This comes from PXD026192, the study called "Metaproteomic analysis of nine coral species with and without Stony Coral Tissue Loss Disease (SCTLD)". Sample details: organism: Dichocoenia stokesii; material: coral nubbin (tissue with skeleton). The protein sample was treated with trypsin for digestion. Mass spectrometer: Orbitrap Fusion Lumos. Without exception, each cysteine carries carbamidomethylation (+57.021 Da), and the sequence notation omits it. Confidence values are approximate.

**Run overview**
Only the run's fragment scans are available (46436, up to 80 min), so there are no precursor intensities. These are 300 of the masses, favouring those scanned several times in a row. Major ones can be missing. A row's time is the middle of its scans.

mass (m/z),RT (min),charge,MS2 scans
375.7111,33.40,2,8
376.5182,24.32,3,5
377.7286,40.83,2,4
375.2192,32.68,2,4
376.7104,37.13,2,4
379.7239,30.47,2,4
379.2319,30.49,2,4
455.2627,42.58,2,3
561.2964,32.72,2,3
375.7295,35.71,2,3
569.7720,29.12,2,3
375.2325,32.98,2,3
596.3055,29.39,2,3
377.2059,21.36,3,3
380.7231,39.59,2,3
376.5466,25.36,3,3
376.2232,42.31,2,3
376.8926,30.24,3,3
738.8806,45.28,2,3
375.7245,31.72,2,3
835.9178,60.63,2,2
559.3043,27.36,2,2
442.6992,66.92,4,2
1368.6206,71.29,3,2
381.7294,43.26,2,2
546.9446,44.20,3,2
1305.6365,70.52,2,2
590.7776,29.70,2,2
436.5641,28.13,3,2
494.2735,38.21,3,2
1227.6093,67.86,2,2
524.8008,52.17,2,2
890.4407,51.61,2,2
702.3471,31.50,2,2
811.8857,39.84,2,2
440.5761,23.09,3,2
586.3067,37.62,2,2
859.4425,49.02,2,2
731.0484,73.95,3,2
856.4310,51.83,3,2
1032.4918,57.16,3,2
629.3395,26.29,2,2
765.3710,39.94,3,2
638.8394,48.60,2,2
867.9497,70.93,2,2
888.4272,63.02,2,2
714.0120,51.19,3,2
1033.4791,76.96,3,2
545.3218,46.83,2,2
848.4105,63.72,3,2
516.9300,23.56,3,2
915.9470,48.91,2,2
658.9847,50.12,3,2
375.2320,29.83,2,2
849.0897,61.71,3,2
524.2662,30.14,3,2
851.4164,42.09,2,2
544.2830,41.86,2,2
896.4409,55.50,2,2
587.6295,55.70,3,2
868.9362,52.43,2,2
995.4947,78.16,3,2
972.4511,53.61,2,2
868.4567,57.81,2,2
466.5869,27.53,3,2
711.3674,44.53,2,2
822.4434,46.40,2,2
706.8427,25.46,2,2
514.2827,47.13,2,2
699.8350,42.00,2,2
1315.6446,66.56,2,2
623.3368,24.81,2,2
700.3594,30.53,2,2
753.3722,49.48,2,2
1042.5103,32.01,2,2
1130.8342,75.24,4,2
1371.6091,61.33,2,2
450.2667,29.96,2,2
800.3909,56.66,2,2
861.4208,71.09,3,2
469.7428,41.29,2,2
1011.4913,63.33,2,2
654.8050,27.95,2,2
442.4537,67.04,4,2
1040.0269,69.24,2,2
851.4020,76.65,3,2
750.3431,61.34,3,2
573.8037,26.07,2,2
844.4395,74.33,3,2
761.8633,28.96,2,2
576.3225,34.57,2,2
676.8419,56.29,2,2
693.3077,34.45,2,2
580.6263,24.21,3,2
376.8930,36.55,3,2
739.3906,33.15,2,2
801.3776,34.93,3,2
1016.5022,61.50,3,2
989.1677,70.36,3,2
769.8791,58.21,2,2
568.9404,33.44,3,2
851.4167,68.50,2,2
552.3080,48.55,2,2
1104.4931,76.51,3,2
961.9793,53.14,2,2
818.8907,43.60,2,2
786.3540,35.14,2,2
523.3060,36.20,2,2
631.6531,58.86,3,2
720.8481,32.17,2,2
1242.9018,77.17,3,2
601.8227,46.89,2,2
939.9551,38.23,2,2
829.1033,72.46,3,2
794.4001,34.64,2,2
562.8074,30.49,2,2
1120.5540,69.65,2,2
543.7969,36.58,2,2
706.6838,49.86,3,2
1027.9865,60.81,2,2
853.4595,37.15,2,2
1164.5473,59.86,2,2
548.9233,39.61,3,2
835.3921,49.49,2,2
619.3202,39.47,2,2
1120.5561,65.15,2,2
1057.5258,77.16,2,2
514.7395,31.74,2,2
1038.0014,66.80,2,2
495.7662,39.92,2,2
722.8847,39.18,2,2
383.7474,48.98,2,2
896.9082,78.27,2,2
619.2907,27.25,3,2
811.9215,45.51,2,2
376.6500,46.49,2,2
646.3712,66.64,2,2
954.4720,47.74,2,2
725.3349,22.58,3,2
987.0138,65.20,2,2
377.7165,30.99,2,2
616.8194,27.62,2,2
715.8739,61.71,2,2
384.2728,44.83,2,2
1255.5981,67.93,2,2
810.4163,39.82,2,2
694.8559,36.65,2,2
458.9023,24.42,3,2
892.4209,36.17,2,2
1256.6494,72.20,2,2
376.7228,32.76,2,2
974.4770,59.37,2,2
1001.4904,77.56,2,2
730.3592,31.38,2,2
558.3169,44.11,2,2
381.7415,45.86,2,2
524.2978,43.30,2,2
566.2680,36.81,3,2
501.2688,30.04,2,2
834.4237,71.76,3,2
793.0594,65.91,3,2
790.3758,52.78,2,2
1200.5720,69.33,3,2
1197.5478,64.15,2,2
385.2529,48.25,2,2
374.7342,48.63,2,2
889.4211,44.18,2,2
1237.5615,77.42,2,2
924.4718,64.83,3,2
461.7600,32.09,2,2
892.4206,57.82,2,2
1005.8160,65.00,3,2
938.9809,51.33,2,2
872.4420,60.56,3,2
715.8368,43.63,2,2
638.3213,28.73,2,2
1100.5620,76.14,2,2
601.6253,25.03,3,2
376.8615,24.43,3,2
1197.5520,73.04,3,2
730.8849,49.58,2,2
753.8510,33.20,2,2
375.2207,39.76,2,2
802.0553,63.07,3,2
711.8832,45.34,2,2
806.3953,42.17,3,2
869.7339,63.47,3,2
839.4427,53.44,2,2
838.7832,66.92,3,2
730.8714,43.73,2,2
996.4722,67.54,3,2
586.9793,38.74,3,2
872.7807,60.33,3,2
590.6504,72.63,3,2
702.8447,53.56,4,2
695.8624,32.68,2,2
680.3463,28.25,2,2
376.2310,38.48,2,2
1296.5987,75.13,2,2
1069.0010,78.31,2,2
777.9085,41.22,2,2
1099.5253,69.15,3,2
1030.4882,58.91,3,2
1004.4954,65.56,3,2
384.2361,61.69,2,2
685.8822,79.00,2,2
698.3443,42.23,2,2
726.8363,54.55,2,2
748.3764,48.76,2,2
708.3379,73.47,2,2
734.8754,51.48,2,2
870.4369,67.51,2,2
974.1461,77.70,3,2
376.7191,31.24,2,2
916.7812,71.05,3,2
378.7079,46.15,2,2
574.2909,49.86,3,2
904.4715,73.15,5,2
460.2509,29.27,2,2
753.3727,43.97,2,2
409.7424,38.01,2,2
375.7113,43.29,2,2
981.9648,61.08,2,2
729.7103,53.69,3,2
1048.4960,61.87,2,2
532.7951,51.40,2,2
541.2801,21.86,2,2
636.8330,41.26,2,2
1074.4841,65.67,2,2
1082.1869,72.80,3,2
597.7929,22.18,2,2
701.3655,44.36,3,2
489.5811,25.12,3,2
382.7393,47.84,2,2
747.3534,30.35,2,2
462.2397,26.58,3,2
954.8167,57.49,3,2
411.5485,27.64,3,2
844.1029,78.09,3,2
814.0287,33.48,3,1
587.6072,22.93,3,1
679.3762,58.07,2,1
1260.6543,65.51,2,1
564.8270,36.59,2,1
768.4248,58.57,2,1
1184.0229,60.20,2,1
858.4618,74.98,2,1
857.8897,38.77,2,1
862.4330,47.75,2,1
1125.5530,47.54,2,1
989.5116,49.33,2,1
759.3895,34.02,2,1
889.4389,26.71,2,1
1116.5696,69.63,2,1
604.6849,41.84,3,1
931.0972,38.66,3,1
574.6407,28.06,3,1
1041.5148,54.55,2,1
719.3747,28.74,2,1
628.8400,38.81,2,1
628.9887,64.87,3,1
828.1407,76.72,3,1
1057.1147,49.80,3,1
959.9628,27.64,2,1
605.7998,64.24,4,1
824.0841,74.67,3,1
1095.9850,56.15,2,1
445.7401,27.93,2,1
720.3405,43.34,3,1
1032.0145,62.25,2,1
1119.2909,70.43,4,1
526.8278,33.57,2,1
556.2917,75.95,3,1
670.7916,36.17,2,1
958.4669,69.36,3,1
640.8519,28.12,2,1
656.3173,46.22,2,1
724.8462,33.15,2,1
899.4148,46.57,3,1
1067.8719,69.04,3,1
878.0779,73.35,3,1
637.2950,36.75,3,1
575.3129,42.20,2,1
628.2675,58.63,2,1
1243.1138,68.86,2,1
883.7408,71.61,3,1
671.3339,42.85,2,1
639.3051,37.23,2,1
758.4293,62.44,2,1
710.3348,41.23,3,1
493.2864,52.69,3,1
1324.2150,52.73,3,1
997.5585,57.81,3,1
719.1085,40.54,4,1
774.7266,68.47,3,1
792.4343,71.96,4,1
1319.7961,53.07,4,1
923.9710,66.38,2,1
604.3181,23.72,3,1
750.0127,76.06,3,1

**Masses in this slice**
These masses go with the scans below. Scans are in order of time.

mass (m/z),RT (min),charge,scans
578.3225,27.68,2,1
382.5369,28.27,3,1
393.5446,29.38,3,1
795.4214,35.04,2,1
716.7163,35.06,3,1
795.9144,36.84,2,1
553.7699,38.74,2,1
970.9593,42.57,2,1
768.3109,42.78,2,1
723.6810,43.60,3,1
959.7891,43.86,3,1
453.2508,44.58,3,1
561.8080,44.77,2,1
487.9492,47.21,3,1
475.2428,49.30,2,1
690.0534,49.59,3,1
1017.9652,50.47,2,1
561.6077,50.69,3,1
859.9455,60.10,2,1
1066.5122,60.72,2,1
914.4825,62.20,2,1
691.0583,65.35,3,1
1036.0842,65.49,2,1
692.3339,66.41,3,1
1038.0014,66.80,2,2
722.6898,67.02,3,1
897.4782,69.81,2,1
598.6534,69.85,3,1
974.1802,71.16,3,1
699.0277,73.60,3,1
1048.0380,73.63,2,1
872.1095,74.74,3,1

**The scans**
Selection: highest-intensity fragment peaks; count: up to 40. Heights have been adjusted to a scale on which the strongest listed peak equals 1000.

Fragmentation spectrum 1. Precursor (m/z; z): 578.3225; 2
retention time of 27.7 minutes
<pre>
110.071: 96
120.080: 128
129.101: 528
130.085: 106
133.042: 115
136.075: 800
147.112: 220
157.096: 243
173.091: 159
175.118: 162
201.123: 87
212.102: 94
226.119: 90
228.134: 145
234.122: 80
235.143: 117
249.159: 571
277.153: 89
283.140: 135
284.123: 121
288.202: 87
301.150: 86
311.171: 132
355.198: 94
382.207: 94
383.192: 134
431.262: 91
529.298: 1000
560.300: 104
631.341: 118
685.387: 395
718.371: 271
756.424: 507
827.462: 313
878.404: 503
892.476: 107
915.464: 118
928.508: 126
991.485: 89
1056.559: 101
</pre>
Hits:
- VGATAAGVPGEVK: secure, 99%
Ions assigned: 147.112: y1 | 529.298: y5 | 685.387: y7 | 756.424: y8 | 827.462: y9 | 928.508: y10 | 1056.559: y12 | 157.096: b2 | 228.134: b3 | 130.085: y1-17 | 311.171: b4-18 | 382.207: b5-18 | 129.101: a2 | 173.091: AT internal | 284.123: PGE internal | 301.150: GATA internal | 383.192: VPGE internal

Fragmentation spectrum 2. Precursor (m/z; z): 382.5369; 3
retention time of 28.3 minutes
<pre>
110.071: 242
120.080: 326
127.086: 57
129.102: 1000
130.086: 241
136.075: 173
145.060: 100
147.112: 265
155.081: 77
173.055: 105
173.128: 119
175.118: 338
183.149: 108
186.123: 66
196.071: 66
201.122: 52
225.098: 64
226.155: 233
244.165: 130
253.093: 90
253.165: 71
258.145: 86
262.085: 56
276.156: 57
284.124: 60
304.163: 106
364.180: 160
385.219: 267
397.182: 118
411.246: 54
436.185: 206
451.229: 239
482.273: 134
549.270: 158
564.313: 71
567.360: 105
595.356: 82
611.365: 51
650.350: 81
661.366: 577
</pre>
Hits:
- DGSPKPIFER: secure, 99%
Ions assigned: 175.118: y1 | 304.163: y2 | 451.229: y3 | 564.313: y4 | 661.366: y5 | 173.055: b2 | 145.060: a2 | 120.080: Imm-F

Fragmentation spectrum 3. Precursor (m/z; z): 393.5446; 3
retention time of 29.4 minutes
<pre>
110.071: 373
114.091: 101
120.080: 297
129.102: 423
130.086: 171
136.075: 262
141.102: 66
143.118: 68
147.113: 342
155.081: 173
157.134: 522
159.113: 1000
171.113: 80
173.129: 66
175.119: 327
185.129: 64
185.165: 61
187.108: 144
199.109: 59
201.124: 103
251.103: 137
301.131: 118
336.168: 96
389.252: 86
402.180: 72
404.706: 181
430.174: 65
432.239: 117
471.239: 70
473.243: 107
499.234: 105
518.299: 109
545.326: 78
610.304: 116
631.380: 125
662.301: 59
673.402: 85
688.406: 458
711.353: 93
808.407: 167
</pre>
Hits:
- SVAIPTHYYK: secure, 99%
Ions assigned: 147.113: y1 | 473.243: y3 | 610.304: y4 | 711.353: y5 | 808.407: y6 | 404.706: y6^2+ | 187.108: b2 | 129.102: y1-18 | 130.086: y1-17 | 159.113: a2 | 143.118: VA-28 internal | 157.134: AI-28 internal | 171.113: VA internal | 185.129: AI internal | 199.109: PT internal | 301.131: HY internal | 336.168: PTH internal | 402.180: THY internal | 499.234: PTHY internal | 662.301: PTHYY internal | 110.071: Imm-H | 136.075: Imm-Y

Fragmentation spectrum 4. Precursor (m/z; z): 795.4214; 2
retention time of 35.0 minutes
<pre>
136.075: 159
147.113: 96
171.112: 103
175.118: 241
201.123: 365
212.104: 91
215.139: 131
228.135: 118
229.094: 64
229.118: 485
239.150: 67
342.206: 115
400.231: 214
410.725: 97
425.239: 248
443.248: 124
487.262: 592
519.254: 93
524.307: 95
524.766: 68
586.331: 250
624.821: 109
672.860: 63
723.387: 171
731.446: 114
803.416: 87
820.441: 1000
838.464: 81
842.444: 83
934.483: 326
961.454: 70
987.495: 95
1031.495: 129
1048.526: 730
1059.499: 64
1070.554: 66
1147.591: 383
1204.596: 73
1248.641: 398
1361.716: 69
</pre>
Hits:
- DLLTVNNPHVSPQR: secure, 99%
Ions assigned: 175.118: y1 | 400.231: y3 | 487.262: y4 | 586.331: y5 | 723.387: y6 | 820.441: y7 | 410.725: y7^2+ | 934.483: y8 | 1048.526: y9 | 524.766: y9^2+ | 1147.591: y10 | 1248.641: y11 | 624.821: y11^2+ | 1361.716: y12 | 229.118: b2 | 342.206: b3 | 443.248: b4 | 803.416: y7-17 | 1031.495: y9-17 | 672.860: y12-17^2+ | 425.239: b4-18 | 524.307: b5-18 | 987.495: b9-17 | 201.123: a2 | 212.104: NP internal | 215.139: LT internal | 229.094: NN internal

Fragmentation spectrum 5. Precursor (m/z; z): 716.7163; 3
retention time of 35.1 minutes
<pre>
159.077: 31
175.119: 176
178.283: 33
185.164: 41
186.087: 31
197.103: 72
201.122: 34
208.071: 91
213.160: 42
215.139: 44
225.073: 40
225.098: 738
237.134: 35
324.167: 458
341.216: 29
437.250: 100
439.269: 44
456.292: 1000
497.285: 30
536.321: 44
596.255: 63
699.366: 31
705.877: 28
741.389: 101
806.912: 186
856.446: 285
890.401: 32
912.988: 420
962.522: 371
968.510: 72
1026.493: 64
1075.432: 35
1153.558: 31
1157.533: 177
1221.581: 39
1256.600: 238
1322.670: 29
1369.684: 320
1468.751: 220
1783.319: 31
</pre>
Hits:
- SHVIVMAATNRPNSVDPALR: probable, 90%
Ions assigned: 175.119: y1 | 456.292: y4 | 968.510: y9 | 705.877: y13^2+ | 741.389: y14^2+ | 806.912: y15^2+ | 856.446: y16^2+ | 912.988: y17^2+ | 962.522: y18^2+ | 225.098: b2 | 324.167: b3 | 437.250: b4 | 536.321: b5 | 439.269: y4-17 | 1322.670: y12-17 | 197.103: a2 | 185.164: VI-28 internal | 213.160: VI internal | 237.134: HV internal

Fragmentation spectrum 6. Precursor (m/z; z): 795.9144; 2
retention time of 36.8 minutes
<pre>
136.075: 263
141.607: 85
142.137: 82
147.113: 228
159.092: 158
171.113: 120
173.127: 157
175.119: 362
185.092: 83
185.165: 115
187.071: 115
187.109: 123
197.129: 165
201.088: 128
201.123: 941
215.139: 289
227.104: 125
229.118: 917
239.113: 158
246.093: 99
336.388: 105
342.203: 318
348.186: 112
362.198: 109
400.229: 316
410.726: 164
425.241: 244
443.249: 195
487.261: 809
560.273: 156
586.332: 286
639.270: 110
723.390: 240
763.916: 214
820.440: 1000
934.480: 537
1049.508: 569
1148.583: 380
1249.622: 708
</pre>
Relative to scan 4, this peptide measures about 0.99 Da heavier. Shared peaks include scan 4's y1, y3, y4, y5, y6, y7, y7^2+ and y8. Shifted by that mass: that scan's y9 to 1049.508, y10 to 1148.583, y11 to 1249.622.
Hits:
- DLLTVN(+0.98)NPHVSPQR: secure, 98%
Ions assigned: 175.119: y1 | 400.229: y3 | 487.261: y4 | 586.332: y5 | 723.390: y6 | 820.440: y7 | 410.726: y7^2+ | 934.480: y8 | 1049.508: y9 | 1148.583: y10 | 1249.622: y11 | 229.118: b2 | 342.203: b3 | 443.249: b4 | 425.241: b4-18 | 201.123: a2 | 185.092: SP internal | 187.109: VS internal | 197.129: LT-18 internal | 215.139: LT internal

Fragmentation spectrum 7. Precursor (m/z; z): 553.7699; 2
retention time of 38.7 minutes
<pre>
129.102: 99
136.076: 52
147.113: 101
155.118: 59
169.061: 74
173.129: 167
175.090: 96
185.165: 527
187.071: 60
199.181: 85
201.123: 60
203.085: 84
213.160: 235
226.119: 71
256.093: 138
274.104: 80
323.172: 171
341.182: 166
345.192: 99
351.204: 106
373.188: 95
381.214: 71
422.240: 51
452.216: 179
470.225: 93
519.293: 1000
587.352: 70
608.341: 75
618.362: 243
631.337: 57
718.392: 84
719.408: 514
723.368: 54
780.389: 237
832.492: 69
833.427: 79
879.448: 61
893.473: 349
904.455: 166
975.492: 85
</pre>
Hits:
- MAADMAVELR: probable, 90%
Ions assigned: 587.352: y5 | 718.392: y6 | 833.427: y7 | 904.455: y8 | 975.492: y9 | 203.085: b2 | 175.090: a2

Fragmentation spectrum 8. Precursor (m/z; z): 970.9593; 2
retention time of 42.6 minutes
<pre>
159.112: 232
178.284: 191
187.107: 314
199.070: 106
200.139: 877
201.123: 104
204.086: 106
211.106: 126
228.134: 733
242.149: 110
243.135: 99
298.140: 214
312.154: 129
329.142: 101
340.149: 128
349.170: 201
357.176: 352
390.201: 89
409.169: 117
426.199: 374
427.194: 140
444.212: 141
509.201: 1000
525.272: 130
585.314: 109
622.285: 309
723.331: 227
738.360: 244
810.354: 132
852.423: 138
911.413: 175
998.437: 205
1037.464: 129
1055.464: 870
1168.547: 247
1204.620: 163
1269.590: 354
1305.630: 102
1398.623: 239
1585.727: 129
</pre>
Hits:
- NLESVETLGSTSTICSDK: secure, 99%
Ions assigned: 349.170: y3 | 509.201: y4 | 622.285: y5 | 723.331: y6 | 911.413: y8 | 998.437: y9 | 1055.464: y10 | 1168.547: y11 | 1269.590: y12 | 228.134: b2 | 357.176: b3 | 444.212: b4 | 211.106: b2-17 | 340.149: b3-17 | 426.199: b4-18 | 200.139: a2 | 159.112: SV-28 internal | 187.107: SV internal | 243.135: LE internal

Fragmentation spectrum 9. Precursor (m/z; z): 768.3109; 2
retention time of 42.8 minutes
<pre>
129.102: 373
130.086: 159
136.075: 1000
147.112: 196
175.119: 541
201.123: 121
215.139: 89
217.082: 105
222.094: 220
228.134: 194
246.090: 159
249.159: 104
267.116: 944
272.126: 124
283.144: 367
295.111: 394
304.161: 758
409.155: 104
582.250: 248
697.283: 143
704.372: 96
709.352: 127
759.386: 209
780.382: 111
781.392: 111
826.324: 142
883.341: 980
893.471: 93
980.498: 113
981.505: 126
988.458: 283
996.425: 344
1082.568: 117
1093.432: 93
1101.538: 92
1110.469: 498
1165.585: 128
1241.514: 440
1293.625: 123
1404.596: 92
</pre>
Hits:
- MYMNLGEDYDER: secure, 99%
Ions assigned: 175.119: y1 | 304.161: y2 | 582.250: y4 | 697.283: y5 | 826.324: y6 | 883.341: y7 | 996.425: y8 | 1110.469: y9 | 1241.514: y10 | 295.111: b2 | 1093.432: y9-17 | 267.116: a2 | 228.134: NL internal | 246.090: MN internal | 409.155: YMN internal | 136.075: Imm-Y

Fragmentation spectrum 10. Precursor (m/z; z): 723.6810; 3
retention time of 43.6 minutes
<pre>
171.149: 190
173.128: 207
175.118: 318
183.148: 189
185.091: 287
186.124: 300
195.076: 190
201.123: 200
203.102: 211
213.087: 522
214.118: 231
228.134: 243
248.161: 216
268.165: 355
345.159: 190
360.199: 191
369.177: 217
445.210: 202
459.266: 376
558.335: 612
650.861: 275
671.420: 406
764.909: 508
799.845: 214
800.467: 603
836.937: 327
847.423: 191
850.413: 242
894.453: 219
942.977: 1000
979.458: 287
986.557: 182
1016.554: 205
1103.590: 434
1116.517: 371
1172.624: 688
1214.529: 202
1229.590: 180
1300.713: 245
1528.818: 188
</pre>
Hits:
- ETVGYGVAYLHEGLSDTETK: probable, 90%
Ions assigned: 248.161: y2 | 850.413: y8 | 979.458: y9 | 1116.517: y10 | 1229.590: y11 | 213.087: b2-18 | 369.177: b4-18 | 203.102: a2

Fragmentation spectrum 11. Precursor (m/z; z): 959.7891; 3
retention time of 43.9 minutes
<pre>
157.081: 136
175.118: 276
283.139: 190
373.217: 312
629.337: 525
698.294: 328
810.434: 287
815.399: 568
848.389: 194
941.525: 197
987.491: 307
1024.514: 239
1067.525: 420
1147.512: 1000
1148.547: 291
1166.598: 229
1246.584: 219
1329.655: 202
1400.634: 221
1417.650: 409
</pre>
Hits:
- AGIKPEDVQEVYMGNVCTAGEGQAPTR: probable, 90%
Ions assigned: 175.118: y1 | 373.217: y3 | 629.337: y6 | 815.399: y8 | 987.491: y10 | 1147.512: y11 | 1246.584: y12 | 1417.650: y14 | 810.434: b8 | 1067.525: b10 | 1166.598: b11 | 1329.655: b12 | 1400.634: y14-17 | 698.294: PEDVQE internal

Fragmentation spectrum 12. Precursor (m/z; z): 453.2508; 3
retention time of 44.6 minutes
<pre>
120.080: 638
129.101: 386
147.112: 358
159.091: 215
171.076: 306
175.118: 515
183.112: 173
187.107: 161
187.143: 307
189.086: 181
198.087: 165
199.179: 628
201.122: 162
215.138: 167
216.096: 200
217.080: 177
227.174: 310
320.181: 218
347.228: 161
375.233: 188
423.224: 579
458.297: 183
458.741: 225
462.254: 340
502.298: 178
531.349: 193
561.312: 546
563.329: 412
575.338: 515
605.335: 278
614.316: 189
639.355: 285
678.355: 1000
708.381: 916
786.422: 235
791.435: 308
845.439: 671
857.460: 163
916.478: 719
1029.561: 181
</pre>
Hits:
- INTLAHFWTVR: secure, 98%
Ions assigned: 175.118: y1 | 375.233: y3 | 561.312: y4 | 708.381: y5 | 845.439: y6 | 423.224: y6^2+ | 916.478: y7 | 458.741: y7^2+ | 1029.561: y8 | 614.316: y10-17^2+ | 183.112: TV-18 internal | 187.143: TL-28 internal | 198.087: NT-18 internal | 201.122: TV internal | 215.138: TL internal | 216.096: NT internal | 120.080: Imm-F | 159.091: Imm-W

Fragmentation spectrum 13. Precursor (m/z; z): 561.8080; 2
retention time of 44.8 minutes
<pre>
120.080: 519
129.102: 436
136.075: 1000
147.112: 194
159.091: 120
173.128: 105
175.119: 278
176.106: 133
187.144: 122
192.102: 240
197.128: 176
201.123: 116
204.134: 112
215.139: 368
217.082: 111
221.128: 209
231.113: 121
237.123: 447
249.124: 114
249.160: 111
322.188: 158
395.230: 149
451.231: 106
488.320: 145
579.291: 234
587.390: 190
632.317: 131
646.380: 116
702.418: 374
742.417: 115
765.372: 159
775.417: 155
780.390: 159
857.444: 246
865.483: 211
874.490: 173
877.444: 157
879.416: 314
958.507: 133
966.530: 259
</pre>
Hits:
- FTVETIDIGK: secure, 99%
Ions assigned: 147.112: y1 | 204.134: y2 | 646.380: y6 | 775.417: y7 | 874.490: y8 | 249.124: b2 | 129.102: y1-18 | 231.113: b2-18 | 958.507: b9-18 | 221.128: a2 | 120.080: Imm-F

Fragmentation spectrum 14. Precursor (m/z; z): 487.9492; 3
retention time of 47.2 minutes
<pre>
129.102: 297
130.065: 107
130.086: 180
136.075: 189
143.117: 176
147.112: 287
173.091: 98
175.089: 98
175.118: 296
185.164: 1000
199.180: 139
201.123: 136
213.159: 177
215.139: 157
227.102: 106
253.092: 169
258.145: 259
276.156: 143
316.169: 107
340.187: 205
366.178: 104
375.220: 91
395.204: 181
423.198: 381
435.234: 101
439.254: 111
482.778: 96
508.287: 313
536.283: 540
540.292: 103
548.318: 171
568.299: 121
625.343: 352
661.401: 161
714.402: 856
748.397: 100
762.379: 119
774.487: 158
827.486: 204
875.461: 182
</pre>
Hits:
- VIGIDHIPELVEK: secure, 99%
Ions assigned: 147.112: y1 | 276.156: y2 | 375.220: y3 | 714.402: y6 | 827.486: y7 | 482.778: y8^2+ | 540.292: y9^2+ | 625.343: y11^2+ | 213.159: b2 | 129.102: y1-18 | 130.086: y1-17 | 258.145: y2-18 | 185.164: a2 | 227.102: PE internal | 253.092: DH internal | 340.187: IPE internal | 366.178: IDH internal | 423.198: GIDH internal | 439.254: PELV internal | 568.299: PELVE internal

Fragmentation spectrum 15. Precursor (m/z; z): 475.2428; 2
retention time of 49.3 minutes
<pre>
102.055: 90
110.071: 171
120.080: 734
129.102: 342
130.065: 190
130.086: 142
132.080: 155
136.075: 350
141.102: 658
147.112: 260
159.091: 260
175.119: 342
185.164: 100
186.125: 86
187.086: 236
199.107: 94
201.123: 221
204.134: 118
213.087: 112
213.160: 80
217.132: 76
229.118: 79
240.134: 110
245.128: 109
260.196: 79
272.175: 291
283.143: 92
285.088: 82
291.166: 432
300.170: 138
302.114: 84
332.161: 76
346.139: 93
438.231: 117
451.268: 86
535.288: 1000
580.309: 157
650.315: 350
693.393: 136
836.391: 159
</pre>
Hits:
- LWDPFSGK: secure, 99%
Ions assigned: 147.112: y1 | 204.134: y2 | 291.166: y3 | 438.231: y4 | 535.288: y5 | 650.315: y6 | 836.391: y7 | 300.170: b2 | 129.102: y1-18 | 130.086: y1-17 | 186.125: y2-18 | 272.175: a2 | 213.087: DP internal | 217.132: PF-28 internal | 245.128: PF internal | 302.114: WD internal | 332.161: PFS internal | 120.080: Imm-F | 159.091: Imm-W

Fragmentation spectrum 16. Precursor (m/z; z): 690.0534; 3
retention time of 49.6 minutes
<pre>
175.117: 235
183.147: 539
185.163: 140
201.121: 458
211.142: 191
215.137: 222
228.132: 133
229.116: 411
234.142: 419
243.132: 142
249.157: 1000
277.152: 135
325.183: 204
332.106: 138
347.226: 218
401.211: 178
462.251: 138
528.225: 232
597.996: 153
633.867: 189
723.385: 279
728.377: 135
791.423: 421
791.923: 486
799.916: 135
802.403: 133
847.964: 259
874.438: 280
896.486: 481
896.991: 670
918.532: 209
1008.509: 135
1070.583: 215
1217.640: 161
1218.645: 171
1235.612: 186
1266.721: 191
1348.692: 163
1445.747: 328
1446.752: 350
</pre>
Hits:
- YLPLNLQRPVPSDIDISK: probable, 90%
Ions assigned: 234.142: y2 | 347.226: y3 | 462.251: y4 | 874.438: y8 | 791.423: y14^2+ | 847.964: y15^2+ | 896.486: y16^2+ | 597.996: y16^3+ | 277.152: b2 | 249.157: a2 | 325.183: PLN internal | 528.225: PSDID internal | 791.923: y14^2+ iso1 | 896.991: y16^2+ iso1

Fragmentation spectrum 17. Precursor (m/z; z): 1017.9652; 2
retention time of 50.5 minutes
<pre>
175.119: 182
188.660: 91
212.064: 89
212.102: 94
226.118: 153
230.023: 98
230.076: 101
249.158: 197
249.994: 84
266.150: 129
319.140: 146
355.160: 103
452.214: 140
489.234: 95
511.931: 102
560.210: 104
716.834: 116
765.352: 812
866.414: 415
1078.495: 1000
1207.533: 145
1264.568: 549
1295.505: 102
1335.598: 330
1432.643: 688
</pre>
Hits:
- YIDGGPPAGEPDMSSSIWR: probable, 90%
Ions assigned: 175.119: y1 | 866.414: y7 | 1078.495: y9 | 1207.533: y10 | 1264.568: y11 | 1335.598: y12 | 1432.643: y13 | 716.834: y13^2+ | 765.352: y14^2+ | 249.158: a2 | 212.102: GGP internal | 226.118: PAG internal | 230.076: DGG internal | 266.150: PPA internal | 355.160: PAGE internal | 452.214: PPAGE internal

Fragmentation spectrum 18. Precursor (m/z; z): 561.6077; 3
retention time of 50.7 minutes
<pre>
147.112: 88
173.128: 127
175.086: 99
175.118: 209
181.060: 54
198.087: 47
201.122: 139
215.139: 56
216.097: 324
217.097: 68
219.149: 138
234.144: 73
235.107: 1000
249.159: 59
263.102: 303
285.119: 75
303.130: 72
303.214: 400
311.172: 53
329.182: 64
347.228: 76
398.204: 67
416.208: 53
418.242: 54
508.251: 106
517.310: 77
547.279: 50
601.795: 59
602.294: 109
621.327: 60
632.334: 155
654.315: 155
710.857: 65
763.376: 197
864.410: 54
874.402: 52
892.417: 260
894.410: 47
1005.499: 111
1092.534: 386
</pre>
Hits:
- DFLSQSLEMDVDKR: secure, 99%
Ions assigned: 175.118: y1 | 303.214: y2 | 418.242: y3 | 517.310: y4 | 632.334: y5 | 763.376: y6 | 892.417: y7 | 1005.499: y8 | 1092.534: y9 | 654.315: y11^2+ | 710.857: y12^2+ | 263.102: b2 | 874.402: y7-18 | 601.795: y10-18^2+ | 235.107: a2 | 173.128: LS-28 internal | 198.087: SQ-18 internal | 201.122: LS internal | 216.097: SQ internal | 285.119: SQS-18 internal | 303.130: SQS internal | 311.172: LSQ-18 internal | 329.182: LSQ internal

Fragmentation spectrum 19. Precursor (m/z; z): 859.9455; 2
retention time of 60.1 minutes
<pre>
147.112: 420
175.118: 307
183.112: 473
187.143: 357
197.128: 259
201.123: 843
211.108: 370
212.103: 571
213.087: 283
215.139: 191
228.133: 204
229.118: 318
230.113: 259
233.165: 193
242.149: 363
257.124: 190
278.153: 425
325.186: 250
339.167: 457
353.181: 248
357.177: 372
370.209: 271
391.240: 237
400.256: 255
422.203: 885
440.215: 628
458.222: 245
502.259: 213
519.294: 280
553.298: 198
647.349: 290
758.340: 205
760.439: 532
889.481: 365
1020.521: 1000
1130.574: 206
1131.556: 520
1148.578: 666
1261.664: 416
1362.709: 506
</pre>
Hits:
- EVQTLQMELQQIMK: secure, 99%
Ions assigned: 147.112: y1 | 278.153: y2 | 391.240: y3 | 519.294: y4 | 647.349: y5 | 760.439: y6 | 889.481: y7 | 1020.521: y8 | 1148.578: y9 | 1261.664: y10 | 1362.709: y11 | 229.118: b2 | 357.177: b3 | 458.222: b4 | 1130.574: y9-18 | 1131.556: y9-17 | 211.108: b2-18 | 339.167: b3-18 | 440.215: b4-18 | 553.298: b5-18 | 201.123: a2 | 187.143: TL-28 internal | 197.128: TL-18 internal | 212.103: QT-18 internal | 215.139: TL internal | 228.133: VQ internal | 230.113: QT internal | 242.149: LQ internal | 257.124: QQ internal | 370.209: LQQ internal

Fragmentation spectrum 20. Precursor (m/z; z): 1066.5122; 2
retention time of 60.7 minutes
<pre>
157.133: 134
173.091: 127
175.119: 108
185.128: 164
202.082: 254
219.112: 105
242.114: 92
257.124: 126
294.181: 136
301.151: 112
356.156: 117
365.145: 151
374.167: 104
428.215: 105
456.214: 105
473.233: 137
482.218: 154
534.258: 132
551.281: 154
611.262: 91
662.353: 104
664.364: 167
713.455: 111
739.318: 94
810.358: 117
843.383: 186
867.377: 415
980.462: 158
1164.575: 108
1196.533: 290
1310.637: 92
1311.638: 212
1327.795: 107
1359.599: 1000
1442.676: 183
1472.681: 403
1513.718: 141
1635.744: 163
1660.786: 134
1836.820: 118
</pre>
Hits:
- ATSNVFAMFDQQQIQEFK: probable, 90%
Ions assigned: 294.181: y2 | 551.281: y4 | 664.364: y5 | 1310.637: y10 | 980.462: y16^2+ | 173.091: b2 | 374.167: b4 | 473.233: b5 | 534.258: y4-17 | 242.114: b3-18 | 356.156: b4-18 | 301.151: SNV internal

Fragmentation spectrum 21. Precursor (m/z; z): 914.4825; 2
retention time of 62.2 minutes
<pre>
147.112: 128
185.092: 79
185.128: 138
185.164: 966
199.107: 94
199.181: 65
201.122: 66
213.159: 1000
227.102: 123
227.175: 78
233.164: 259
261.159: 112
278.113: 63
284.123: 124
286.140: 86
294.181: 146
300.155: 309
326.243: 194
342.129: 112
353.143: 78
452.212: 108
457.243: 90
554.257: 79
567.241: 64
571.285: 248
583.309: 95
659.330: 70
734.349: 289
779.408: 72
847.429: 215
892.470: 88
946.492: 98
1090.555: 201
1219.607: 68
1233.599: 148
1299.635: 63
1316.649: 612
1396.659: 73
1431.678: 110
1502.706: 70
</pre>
Hits:
- VILADPEGSVLYNYFK: secure, 99%
Ions assigned: 147.112: y1 | 294.181: y2 | 457.243: y3 | 571.285: y4 | 734.349: y5 | 847.429: y6 | 946.492: y7 | 1090.555: y9 | 1219.607: y10 | 1316.649: y11 | 1431.678: y12 | 1502.706: y13 | 213.159: b2 | 326.243: b3 | 554.257: y4-17 | 1299.635: y11-17 | 185.164: a2 | 185.128: LA internal | 199.107: PE-28 internal | 199.181: IL-28 internal | 227.102: PE internal | 227.175: IL internal | 278.113: YN internal | 284.123: ADP internal | 300.155: LAD internal | 342.129: DPE internal | 583.309: PEGSVL internal

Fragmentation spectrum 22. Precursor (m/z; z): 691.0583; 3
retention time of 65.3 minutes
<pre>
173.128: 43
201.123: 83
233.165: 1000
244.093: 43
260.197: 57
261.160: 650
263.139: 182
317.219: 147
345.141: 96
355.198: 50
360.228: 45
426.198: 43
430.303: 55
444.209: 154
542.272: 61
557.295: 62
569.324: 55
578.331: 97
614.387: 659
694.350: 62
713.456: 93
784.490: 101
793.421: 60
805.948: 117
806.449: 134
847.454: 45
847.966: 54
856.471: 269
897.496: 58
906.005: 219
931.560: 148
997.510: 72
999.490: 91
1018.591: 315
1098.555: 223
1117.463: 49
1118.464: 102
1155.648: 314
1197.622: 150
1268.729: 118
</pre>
Hits:
- FLVTGADVLHSFAVPSLGLK: secure, 99%
Ions assigned: 260.197: y2 | 317.219: y3 | 430.303: y4 | 614.387: y6 | 713.456: y7 | 784.490: y8 | 931.560: y9 | 1018.591: y10 | 1155.648: y11 | 578.331: y11^2+ | 1268.729: y12 | 805.948: y16^2+ | 856.471: y17^2+ | 906.005: y18^2+ | 261.160: b2 | 360.228: b3 | 569.324: y11-18^2+ | 847.966: y17-17^2+ | 233.165: a2 | 173.128: VT-28 internal | 201.123: VT internal | 244.093: GAD internal | 345.141: TGAD internal | 355.198: AVPS internal | 806.449: y16^2+ iso1

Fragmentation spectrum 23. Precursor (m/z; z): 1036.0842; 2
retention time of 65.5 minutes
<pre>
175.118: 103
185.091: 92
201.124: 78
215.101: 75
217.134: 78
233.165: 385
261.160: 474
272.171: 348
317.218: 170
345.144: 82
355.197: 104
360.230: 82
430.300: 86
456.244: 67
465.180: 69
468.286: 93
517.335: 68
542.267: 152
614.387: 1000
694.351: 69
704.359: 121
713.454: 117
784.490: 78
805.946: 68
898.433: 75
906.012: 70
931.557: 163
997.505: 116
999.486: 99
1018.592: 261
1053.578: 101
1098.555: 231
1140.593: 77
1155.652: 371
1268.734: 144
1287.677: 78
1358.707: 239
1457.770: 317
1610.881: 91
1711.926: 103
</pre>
Same neutral mass as scan 22, in a different charge state and at about the same time. The peaks in common include that scan's y7, y8, y9, y10, y11, y12, y16^2+ and y18^2+.
Hits:
- FLVTGADVLHSFAVPSLGLK: secure, 99%
Ions assigned: 317.218: y3 | 430.300: y4 | 517.335: y5 | 614.387: y6 | 713.454: y7 | 784.490: y8 | 931.557: y9 | 1018.592: y10 | 1155.652: y11 | 1268.734: y12 | 1610.881: y16 | 805.946: y16^2+ | 1711.926: y17 | 906.012: y18^2+ | 261.160: b2 | 360.230: b3 | 704.359: b7 | 1053.578: b10 | 1140.593: b11 | 1287.677: b12 | 1358.707: b13 | 1457.770: b14 | 233.165: a2 | 185.091: PS internal | 201.124: VT internal | 215.101: DV internal | 355.197: AVPS internal

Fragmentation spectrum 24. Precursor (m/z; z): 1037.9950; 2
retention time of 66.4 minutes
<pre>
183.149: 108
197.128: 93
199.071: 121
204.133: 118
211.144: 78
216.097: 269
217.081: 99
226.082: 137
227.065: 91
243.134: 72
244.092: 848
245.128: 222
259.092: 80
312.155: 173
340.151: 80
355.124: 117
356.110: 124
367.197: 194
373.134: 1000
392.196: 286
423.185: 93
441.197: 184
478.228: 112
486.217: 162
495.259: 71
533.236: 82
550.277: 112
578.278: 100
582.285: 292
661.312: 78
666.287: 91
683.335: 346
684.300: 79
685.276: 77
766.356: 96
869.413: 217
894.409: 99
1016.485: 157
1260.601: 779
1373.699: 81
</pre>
Hits:
- NEEIDTIPFFWTSQYGK: secure, 99%
Ions assigned: 204.133: y2 | 367.197: y3 | 495.259: y4 | 582.285: y5 | 683.335: y6 | 869.413: y7 | 1016.485: y8 | 1260.601: y10 | 1373.699: y11 | 244.092: b2 | 373.134: b3 | 486.217: b4 | 478.228: y4-17 | 226.082: b2-18 | 227.065: b2-17 | 355.124: b3-18 | 356.110: b3-17 | 894.409: b8-18 | 216.097: a2 | 183.149: IP-28 internal | 199.071: DT-18 internal | 211.144: IP internal | 217.081: DT internal | 243.134: EI internal | 245.128: PF internal | 259.092: EE internal | 392.196: PFF internal | 578.278: PFFW internal | 766.356: PFFWTS internal

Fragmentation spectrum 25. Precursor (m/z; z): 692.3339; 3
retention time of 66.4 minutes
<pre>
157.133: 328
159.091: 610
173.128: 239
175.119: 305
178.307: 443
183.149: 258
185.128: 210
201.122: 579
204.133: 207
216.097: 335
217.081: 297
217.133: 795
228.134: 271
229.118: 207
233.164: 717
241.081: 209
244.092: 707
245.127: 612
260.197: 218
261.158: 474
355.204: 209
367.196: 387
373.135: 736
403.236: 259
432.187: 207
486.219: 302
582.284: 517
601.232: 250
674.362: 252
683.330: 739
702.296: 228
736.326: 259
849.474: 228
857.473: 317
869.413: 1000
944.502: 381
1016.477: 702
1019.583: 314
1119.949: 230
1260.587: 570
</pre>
The same neutral mass as scan 24, at another charge and at about the same time. Shared peaks include scan 24's b4, y2, y3, y5, y6, y7, y8 and y10.
Hits:
- NEEIDTIPFFWTSQYGK: secure, 99%
Ions assigned: 204.133: y2 | 367.196: y3 | 582.284: y5 | 683.330: y6 | 869.413: y7 | 1016.477: y8 | 1260.587: y10 | 244.092: b2 | 373.135: b3 | 486.219: b4 | 702.296: b6 | 216.097: a2 | 201.122: ID-28 internal | 217.081: DT internal | 217.133: PF-28 internal | 229.118: ID internal | 245.127: PF internal | 159.091: Imm-W

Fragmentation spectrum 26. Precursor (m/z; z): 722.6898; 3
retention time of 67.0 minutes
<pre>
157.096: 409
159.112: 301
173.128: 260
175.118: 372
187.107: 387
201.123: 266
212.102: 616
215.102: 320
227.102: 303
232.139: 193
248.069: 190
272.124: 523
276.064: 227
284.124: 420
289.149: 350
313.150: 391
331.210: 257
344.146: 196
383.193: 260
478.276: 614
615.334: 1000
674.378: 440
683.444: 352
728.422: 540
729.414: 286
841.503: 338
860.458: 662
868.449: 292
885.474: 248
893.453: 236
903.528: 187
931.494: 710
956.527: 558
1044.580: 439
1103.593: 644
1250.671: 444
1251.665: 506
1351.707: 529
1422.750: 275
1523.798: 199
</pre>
Hits: unidentified

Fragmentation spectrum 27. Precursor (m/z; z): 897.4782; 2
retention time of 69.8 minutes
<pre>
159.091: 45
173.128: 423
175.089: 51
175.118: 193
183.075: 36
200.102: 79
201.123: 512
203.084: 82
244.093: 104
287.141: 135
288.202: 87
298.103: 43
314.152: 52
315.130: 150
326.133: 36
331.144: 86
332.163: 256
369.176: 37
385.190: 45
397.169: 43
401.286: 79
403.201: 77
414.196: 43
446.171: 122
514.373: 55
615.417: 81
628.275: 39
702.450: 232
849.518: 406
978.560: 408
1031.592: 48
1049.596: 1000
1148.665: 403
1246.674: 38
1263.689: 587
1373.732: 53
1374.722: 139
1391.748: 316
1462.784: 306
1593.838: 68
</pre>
Hits:
- SLMAQDVAEFSTLLLR: secure, 99%
Ions assigned: 175.118: y1 | 288.202: y2 | 401.286: y3 | 514.373: y4 | 615.417: y5 | 702.450: y6 | 849.518: y7 | 978.560: y8 | 1049.596: y9 | 1148.665: y10 | 1263.689: y11 | 1391.748: y12 | 1462.784: y13 | 1593.838: y14 | 201.123: b2 | 332.163: b3 | 403.201: b4 | 1031.592: y9-18 | 1246.674: y11-17 | 1373.732: y12-18 | 1374.722: y12-17 | 314.152: b3-18 | 385.190: b4-18 | 628.275: b6-18 | 173.128: a2 | 175.089: MA-28 internal | 200.102: AQ internal | 203.084: MA internal | 244.093: QD internal | 315.130: AQD internal | 331.144: MAQ internal | 414.196: AQDV internal | 446.171: MAQD internal

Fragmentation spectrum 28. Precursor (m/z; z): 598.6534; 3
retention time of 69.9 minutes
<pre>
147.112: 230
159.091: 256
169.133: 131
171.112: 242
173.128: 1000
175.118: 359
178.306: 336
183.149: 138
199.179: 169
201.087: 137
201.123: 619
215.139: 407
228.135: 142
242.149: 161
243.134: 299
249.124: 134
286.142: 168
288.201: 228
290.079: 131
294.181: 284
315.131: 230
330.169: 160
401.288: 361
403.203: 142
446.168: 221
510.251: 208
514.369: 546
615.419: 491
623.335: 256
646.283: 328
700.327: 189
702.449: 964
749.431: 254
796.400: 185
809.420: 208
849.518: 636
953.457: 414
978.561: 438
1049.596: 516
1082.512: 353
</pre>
The same neutral mass as scan 27, at another charge and at about the same time. Shared peaks include scan 27's y2, y3, y4, y5, y6, y7, y8 and y9.
Hits:
- SLMAQDVAEFSTLLLR: secure, 99%
Ions assigned: 175.118: y1 | 288.201: y2 | 401.288: y3 | 514.369: y4 | 615.419: y5 | 702.449: y6 | 849.518: y7 | 978.561: y8 | 1049.596: y9 | 201.123: b2 | 403.203: b4 | 646.283: b6 | 173.128: a2 | 171.112: VA internal | 201.087: AE internal | 215.139: TL internal | 315.131: AQD internal | 446.168: MAQD internal

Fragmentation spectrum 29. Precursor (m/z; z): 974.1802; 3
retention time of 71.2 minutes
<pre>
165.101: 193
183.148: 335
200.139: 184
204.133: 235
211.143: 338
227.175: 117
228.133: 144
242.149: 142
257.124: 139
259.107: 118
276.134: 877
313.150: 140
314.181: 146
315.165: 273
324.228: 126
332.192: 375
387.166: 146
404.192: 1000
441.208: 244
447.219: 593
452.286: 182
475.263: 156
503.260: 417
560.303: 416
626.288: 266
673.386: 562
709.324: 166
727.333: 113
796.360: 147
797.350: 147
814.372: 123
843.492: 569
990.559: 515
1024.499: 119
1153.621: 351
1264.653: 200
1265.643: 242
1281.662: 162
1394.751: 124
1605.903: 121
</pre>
Hits:
- FQQVPSQQGQTSPLLQYFGILLDQGK: secure, 99%
Ions assigned: 204.133: y2 | 332.192: y3 | 447.219: y4 | 560.303: y5 | 673.386: y6 | 843.492: y8 | 990.559: y9 | 1153.621: y10 | 276.134: b2 | 404.192: b3 | 503.260: b4 | 314.181: y3-18 | 315.165: y3-17 | 1264.653: y11-17 | 259.107: b2-17 | 387.166: b3-17 | 475.263: a4 | 183.148: PL-28 internal | 200.139: QV-28 internal | 211.143: PL internal | 227.175: LL internal | 228.133: QV internal | 242.149: LQ internal | 257.124: QQ internal | 313.150: PSQ internal | 324.228: PLL internal | 441.208: PSQQ internal | 452.286: PLLQ internal | 626.288: PSQQGQ internal

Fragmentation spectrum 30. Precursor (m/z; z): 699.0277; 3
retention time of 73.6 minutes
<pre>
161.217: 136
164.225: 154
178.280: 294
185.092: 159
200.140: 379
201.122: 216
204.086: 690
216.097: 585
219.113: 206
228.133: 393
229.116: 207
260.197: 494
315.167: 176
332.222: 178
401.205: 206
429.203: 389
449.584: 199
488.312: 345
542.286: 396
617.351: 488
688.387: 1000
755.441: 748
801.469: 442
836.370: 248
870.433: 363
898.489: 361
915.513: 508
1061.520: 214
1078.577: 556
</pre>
Hits:
- TNVNIEQAFYNLAEDILK: secure, 99%
Ions assigned: 260.197: y2 | 488.312: y4 | 617.351: y5 | 688.387: y6 | 801.469: y7 | 915.513: y8 | 1078.577: y9 | 216.097: b2 | 315.167: b3 | 429.203: b4 | 542.286: b5 | 870.433: b8 | 898.489: y8-17 | 200.140: NI-28 internal | 201.122: DI-28 internal | 219.113: AF internal | 228.133: NI internal | 229.116: DI internal

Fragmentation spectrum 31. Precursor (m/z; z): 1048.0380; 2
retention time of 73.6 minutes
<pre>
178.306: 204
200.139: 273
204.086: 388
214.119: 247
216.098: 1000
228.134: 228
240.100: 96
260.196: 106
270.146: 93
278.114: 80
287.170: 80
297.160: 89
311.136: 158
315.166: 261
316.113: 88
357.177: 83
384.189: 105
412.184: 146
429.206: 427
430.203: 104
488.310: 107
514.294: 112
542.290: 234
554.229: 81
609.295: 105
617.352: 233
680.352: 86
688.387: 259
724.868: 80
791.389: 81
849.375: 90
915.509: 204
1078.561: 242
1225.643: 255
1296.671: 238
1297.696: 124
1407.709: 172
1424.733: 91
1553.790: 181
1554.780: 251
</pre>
Same neutral mass as scan 30, in a different charge state and at about the same time. Shared peaks include scan 30's b4, b5, y2, y4, y5, y6, y8 and y9.
Hits:
- TNVNIEQAFYNLAEDILK: secure, 99%
Ions assigned: 260.196: y2 | 488.310: y4 | 617.352: y5 | 688.387: y6 | 915.509: y8 | 1078.561: y9 | 1225.643: y10 | 1296.671: y11 | 1424.733: y12 | 1553.790: y13 | 216.098: b2 | 315.166: b3 | 429.206: b4 | 542.290: b5 | 1407.709: b12 | 297.160: b3-18 | 412.184: b4-17 | 287.170: a3 | 514.294: a5 | 200.139: NI-28 internal | 214.119: NV internal | 228.134: NI internal | 278.114: YN internal | 311.136: FY internal | 316.113: AED internal | 357.177: NIE internal

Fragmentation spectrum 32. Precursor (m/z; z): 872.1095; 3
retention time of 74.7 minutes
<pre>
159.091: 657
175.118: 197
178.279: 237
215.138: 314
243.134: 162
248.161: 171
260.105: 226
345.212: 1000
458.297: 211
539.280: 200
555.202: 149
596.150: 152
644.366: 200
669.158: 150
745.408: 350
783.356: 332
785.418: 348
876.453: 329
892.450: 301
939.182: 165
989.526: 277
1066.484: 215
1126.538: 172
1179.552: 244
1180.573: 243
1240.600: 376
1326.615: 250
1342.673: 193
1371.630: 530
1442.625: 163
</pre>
Hits: none found

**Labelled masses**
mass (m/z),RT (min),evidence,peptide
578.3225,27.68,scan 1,VGATAAGVPGEVK
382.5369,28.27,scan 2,DGSPKPIFER
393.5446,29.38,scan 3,SVAIPTHYYK
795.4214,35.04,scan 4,DLLTVNNPHVSPQR
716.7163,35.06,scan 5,SHVIVMAATNRPNSVDPALR
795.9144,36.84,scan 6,DLLTVN(+0.98)NPHVSPQR
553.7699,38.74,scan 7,MAADMAVELR
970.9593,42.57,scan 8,NLESVETLGSTSTICSDK
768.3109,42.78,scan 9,MYMNLGEDYDER
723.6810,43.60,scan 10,ETVGYGVAYLHEGLSDTETK
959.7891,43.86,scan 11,AGIKPEDVQEVYMGNVCTAGEGQAPTR
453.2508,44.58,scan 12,INTLAHFWTVR
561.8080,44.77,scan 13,FTVETIDIGK
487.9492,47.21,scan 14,VIGIDHIPELVEK
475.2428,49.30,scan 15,LWDPFSGK
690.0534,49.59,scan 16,YLPLNLQRPVPSDIDISK
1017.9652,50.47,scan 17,YIDGGPPAGEPDMSSSIWR
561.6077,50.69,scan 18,DFLSQSLEMDVDKR
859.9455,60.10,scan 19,EVQTLQMELQQIMK
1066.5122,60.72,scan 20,ATSNVFAMFDQQQIQEFK
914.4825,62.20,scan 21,VILADPEGSVLYNYFK
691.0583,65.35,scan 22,FLVTGADVLHSFAVPSLGLK
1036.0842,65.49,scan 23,FLVTGADVLHSFAVPSLGLK
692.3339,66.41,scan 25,NEEIDTIPFFWTSQYGK
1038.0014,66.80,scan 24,NEEIDTIPFFWTSQYGK
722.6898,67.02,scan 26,not assigned
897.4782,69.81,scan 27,SLMAQDVAEFSTLLLR
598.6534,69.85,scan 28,SLMAQDVAEFSTLLLR
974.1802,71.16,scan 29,FQQVPSQQGQTSPLLQYFGILLDQGK
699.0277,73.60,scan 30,TNVNIEQAFYNLAEDILK
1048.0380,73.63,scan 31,TNVNIEQAFYNLAEDILK
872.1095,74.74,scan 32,not assigned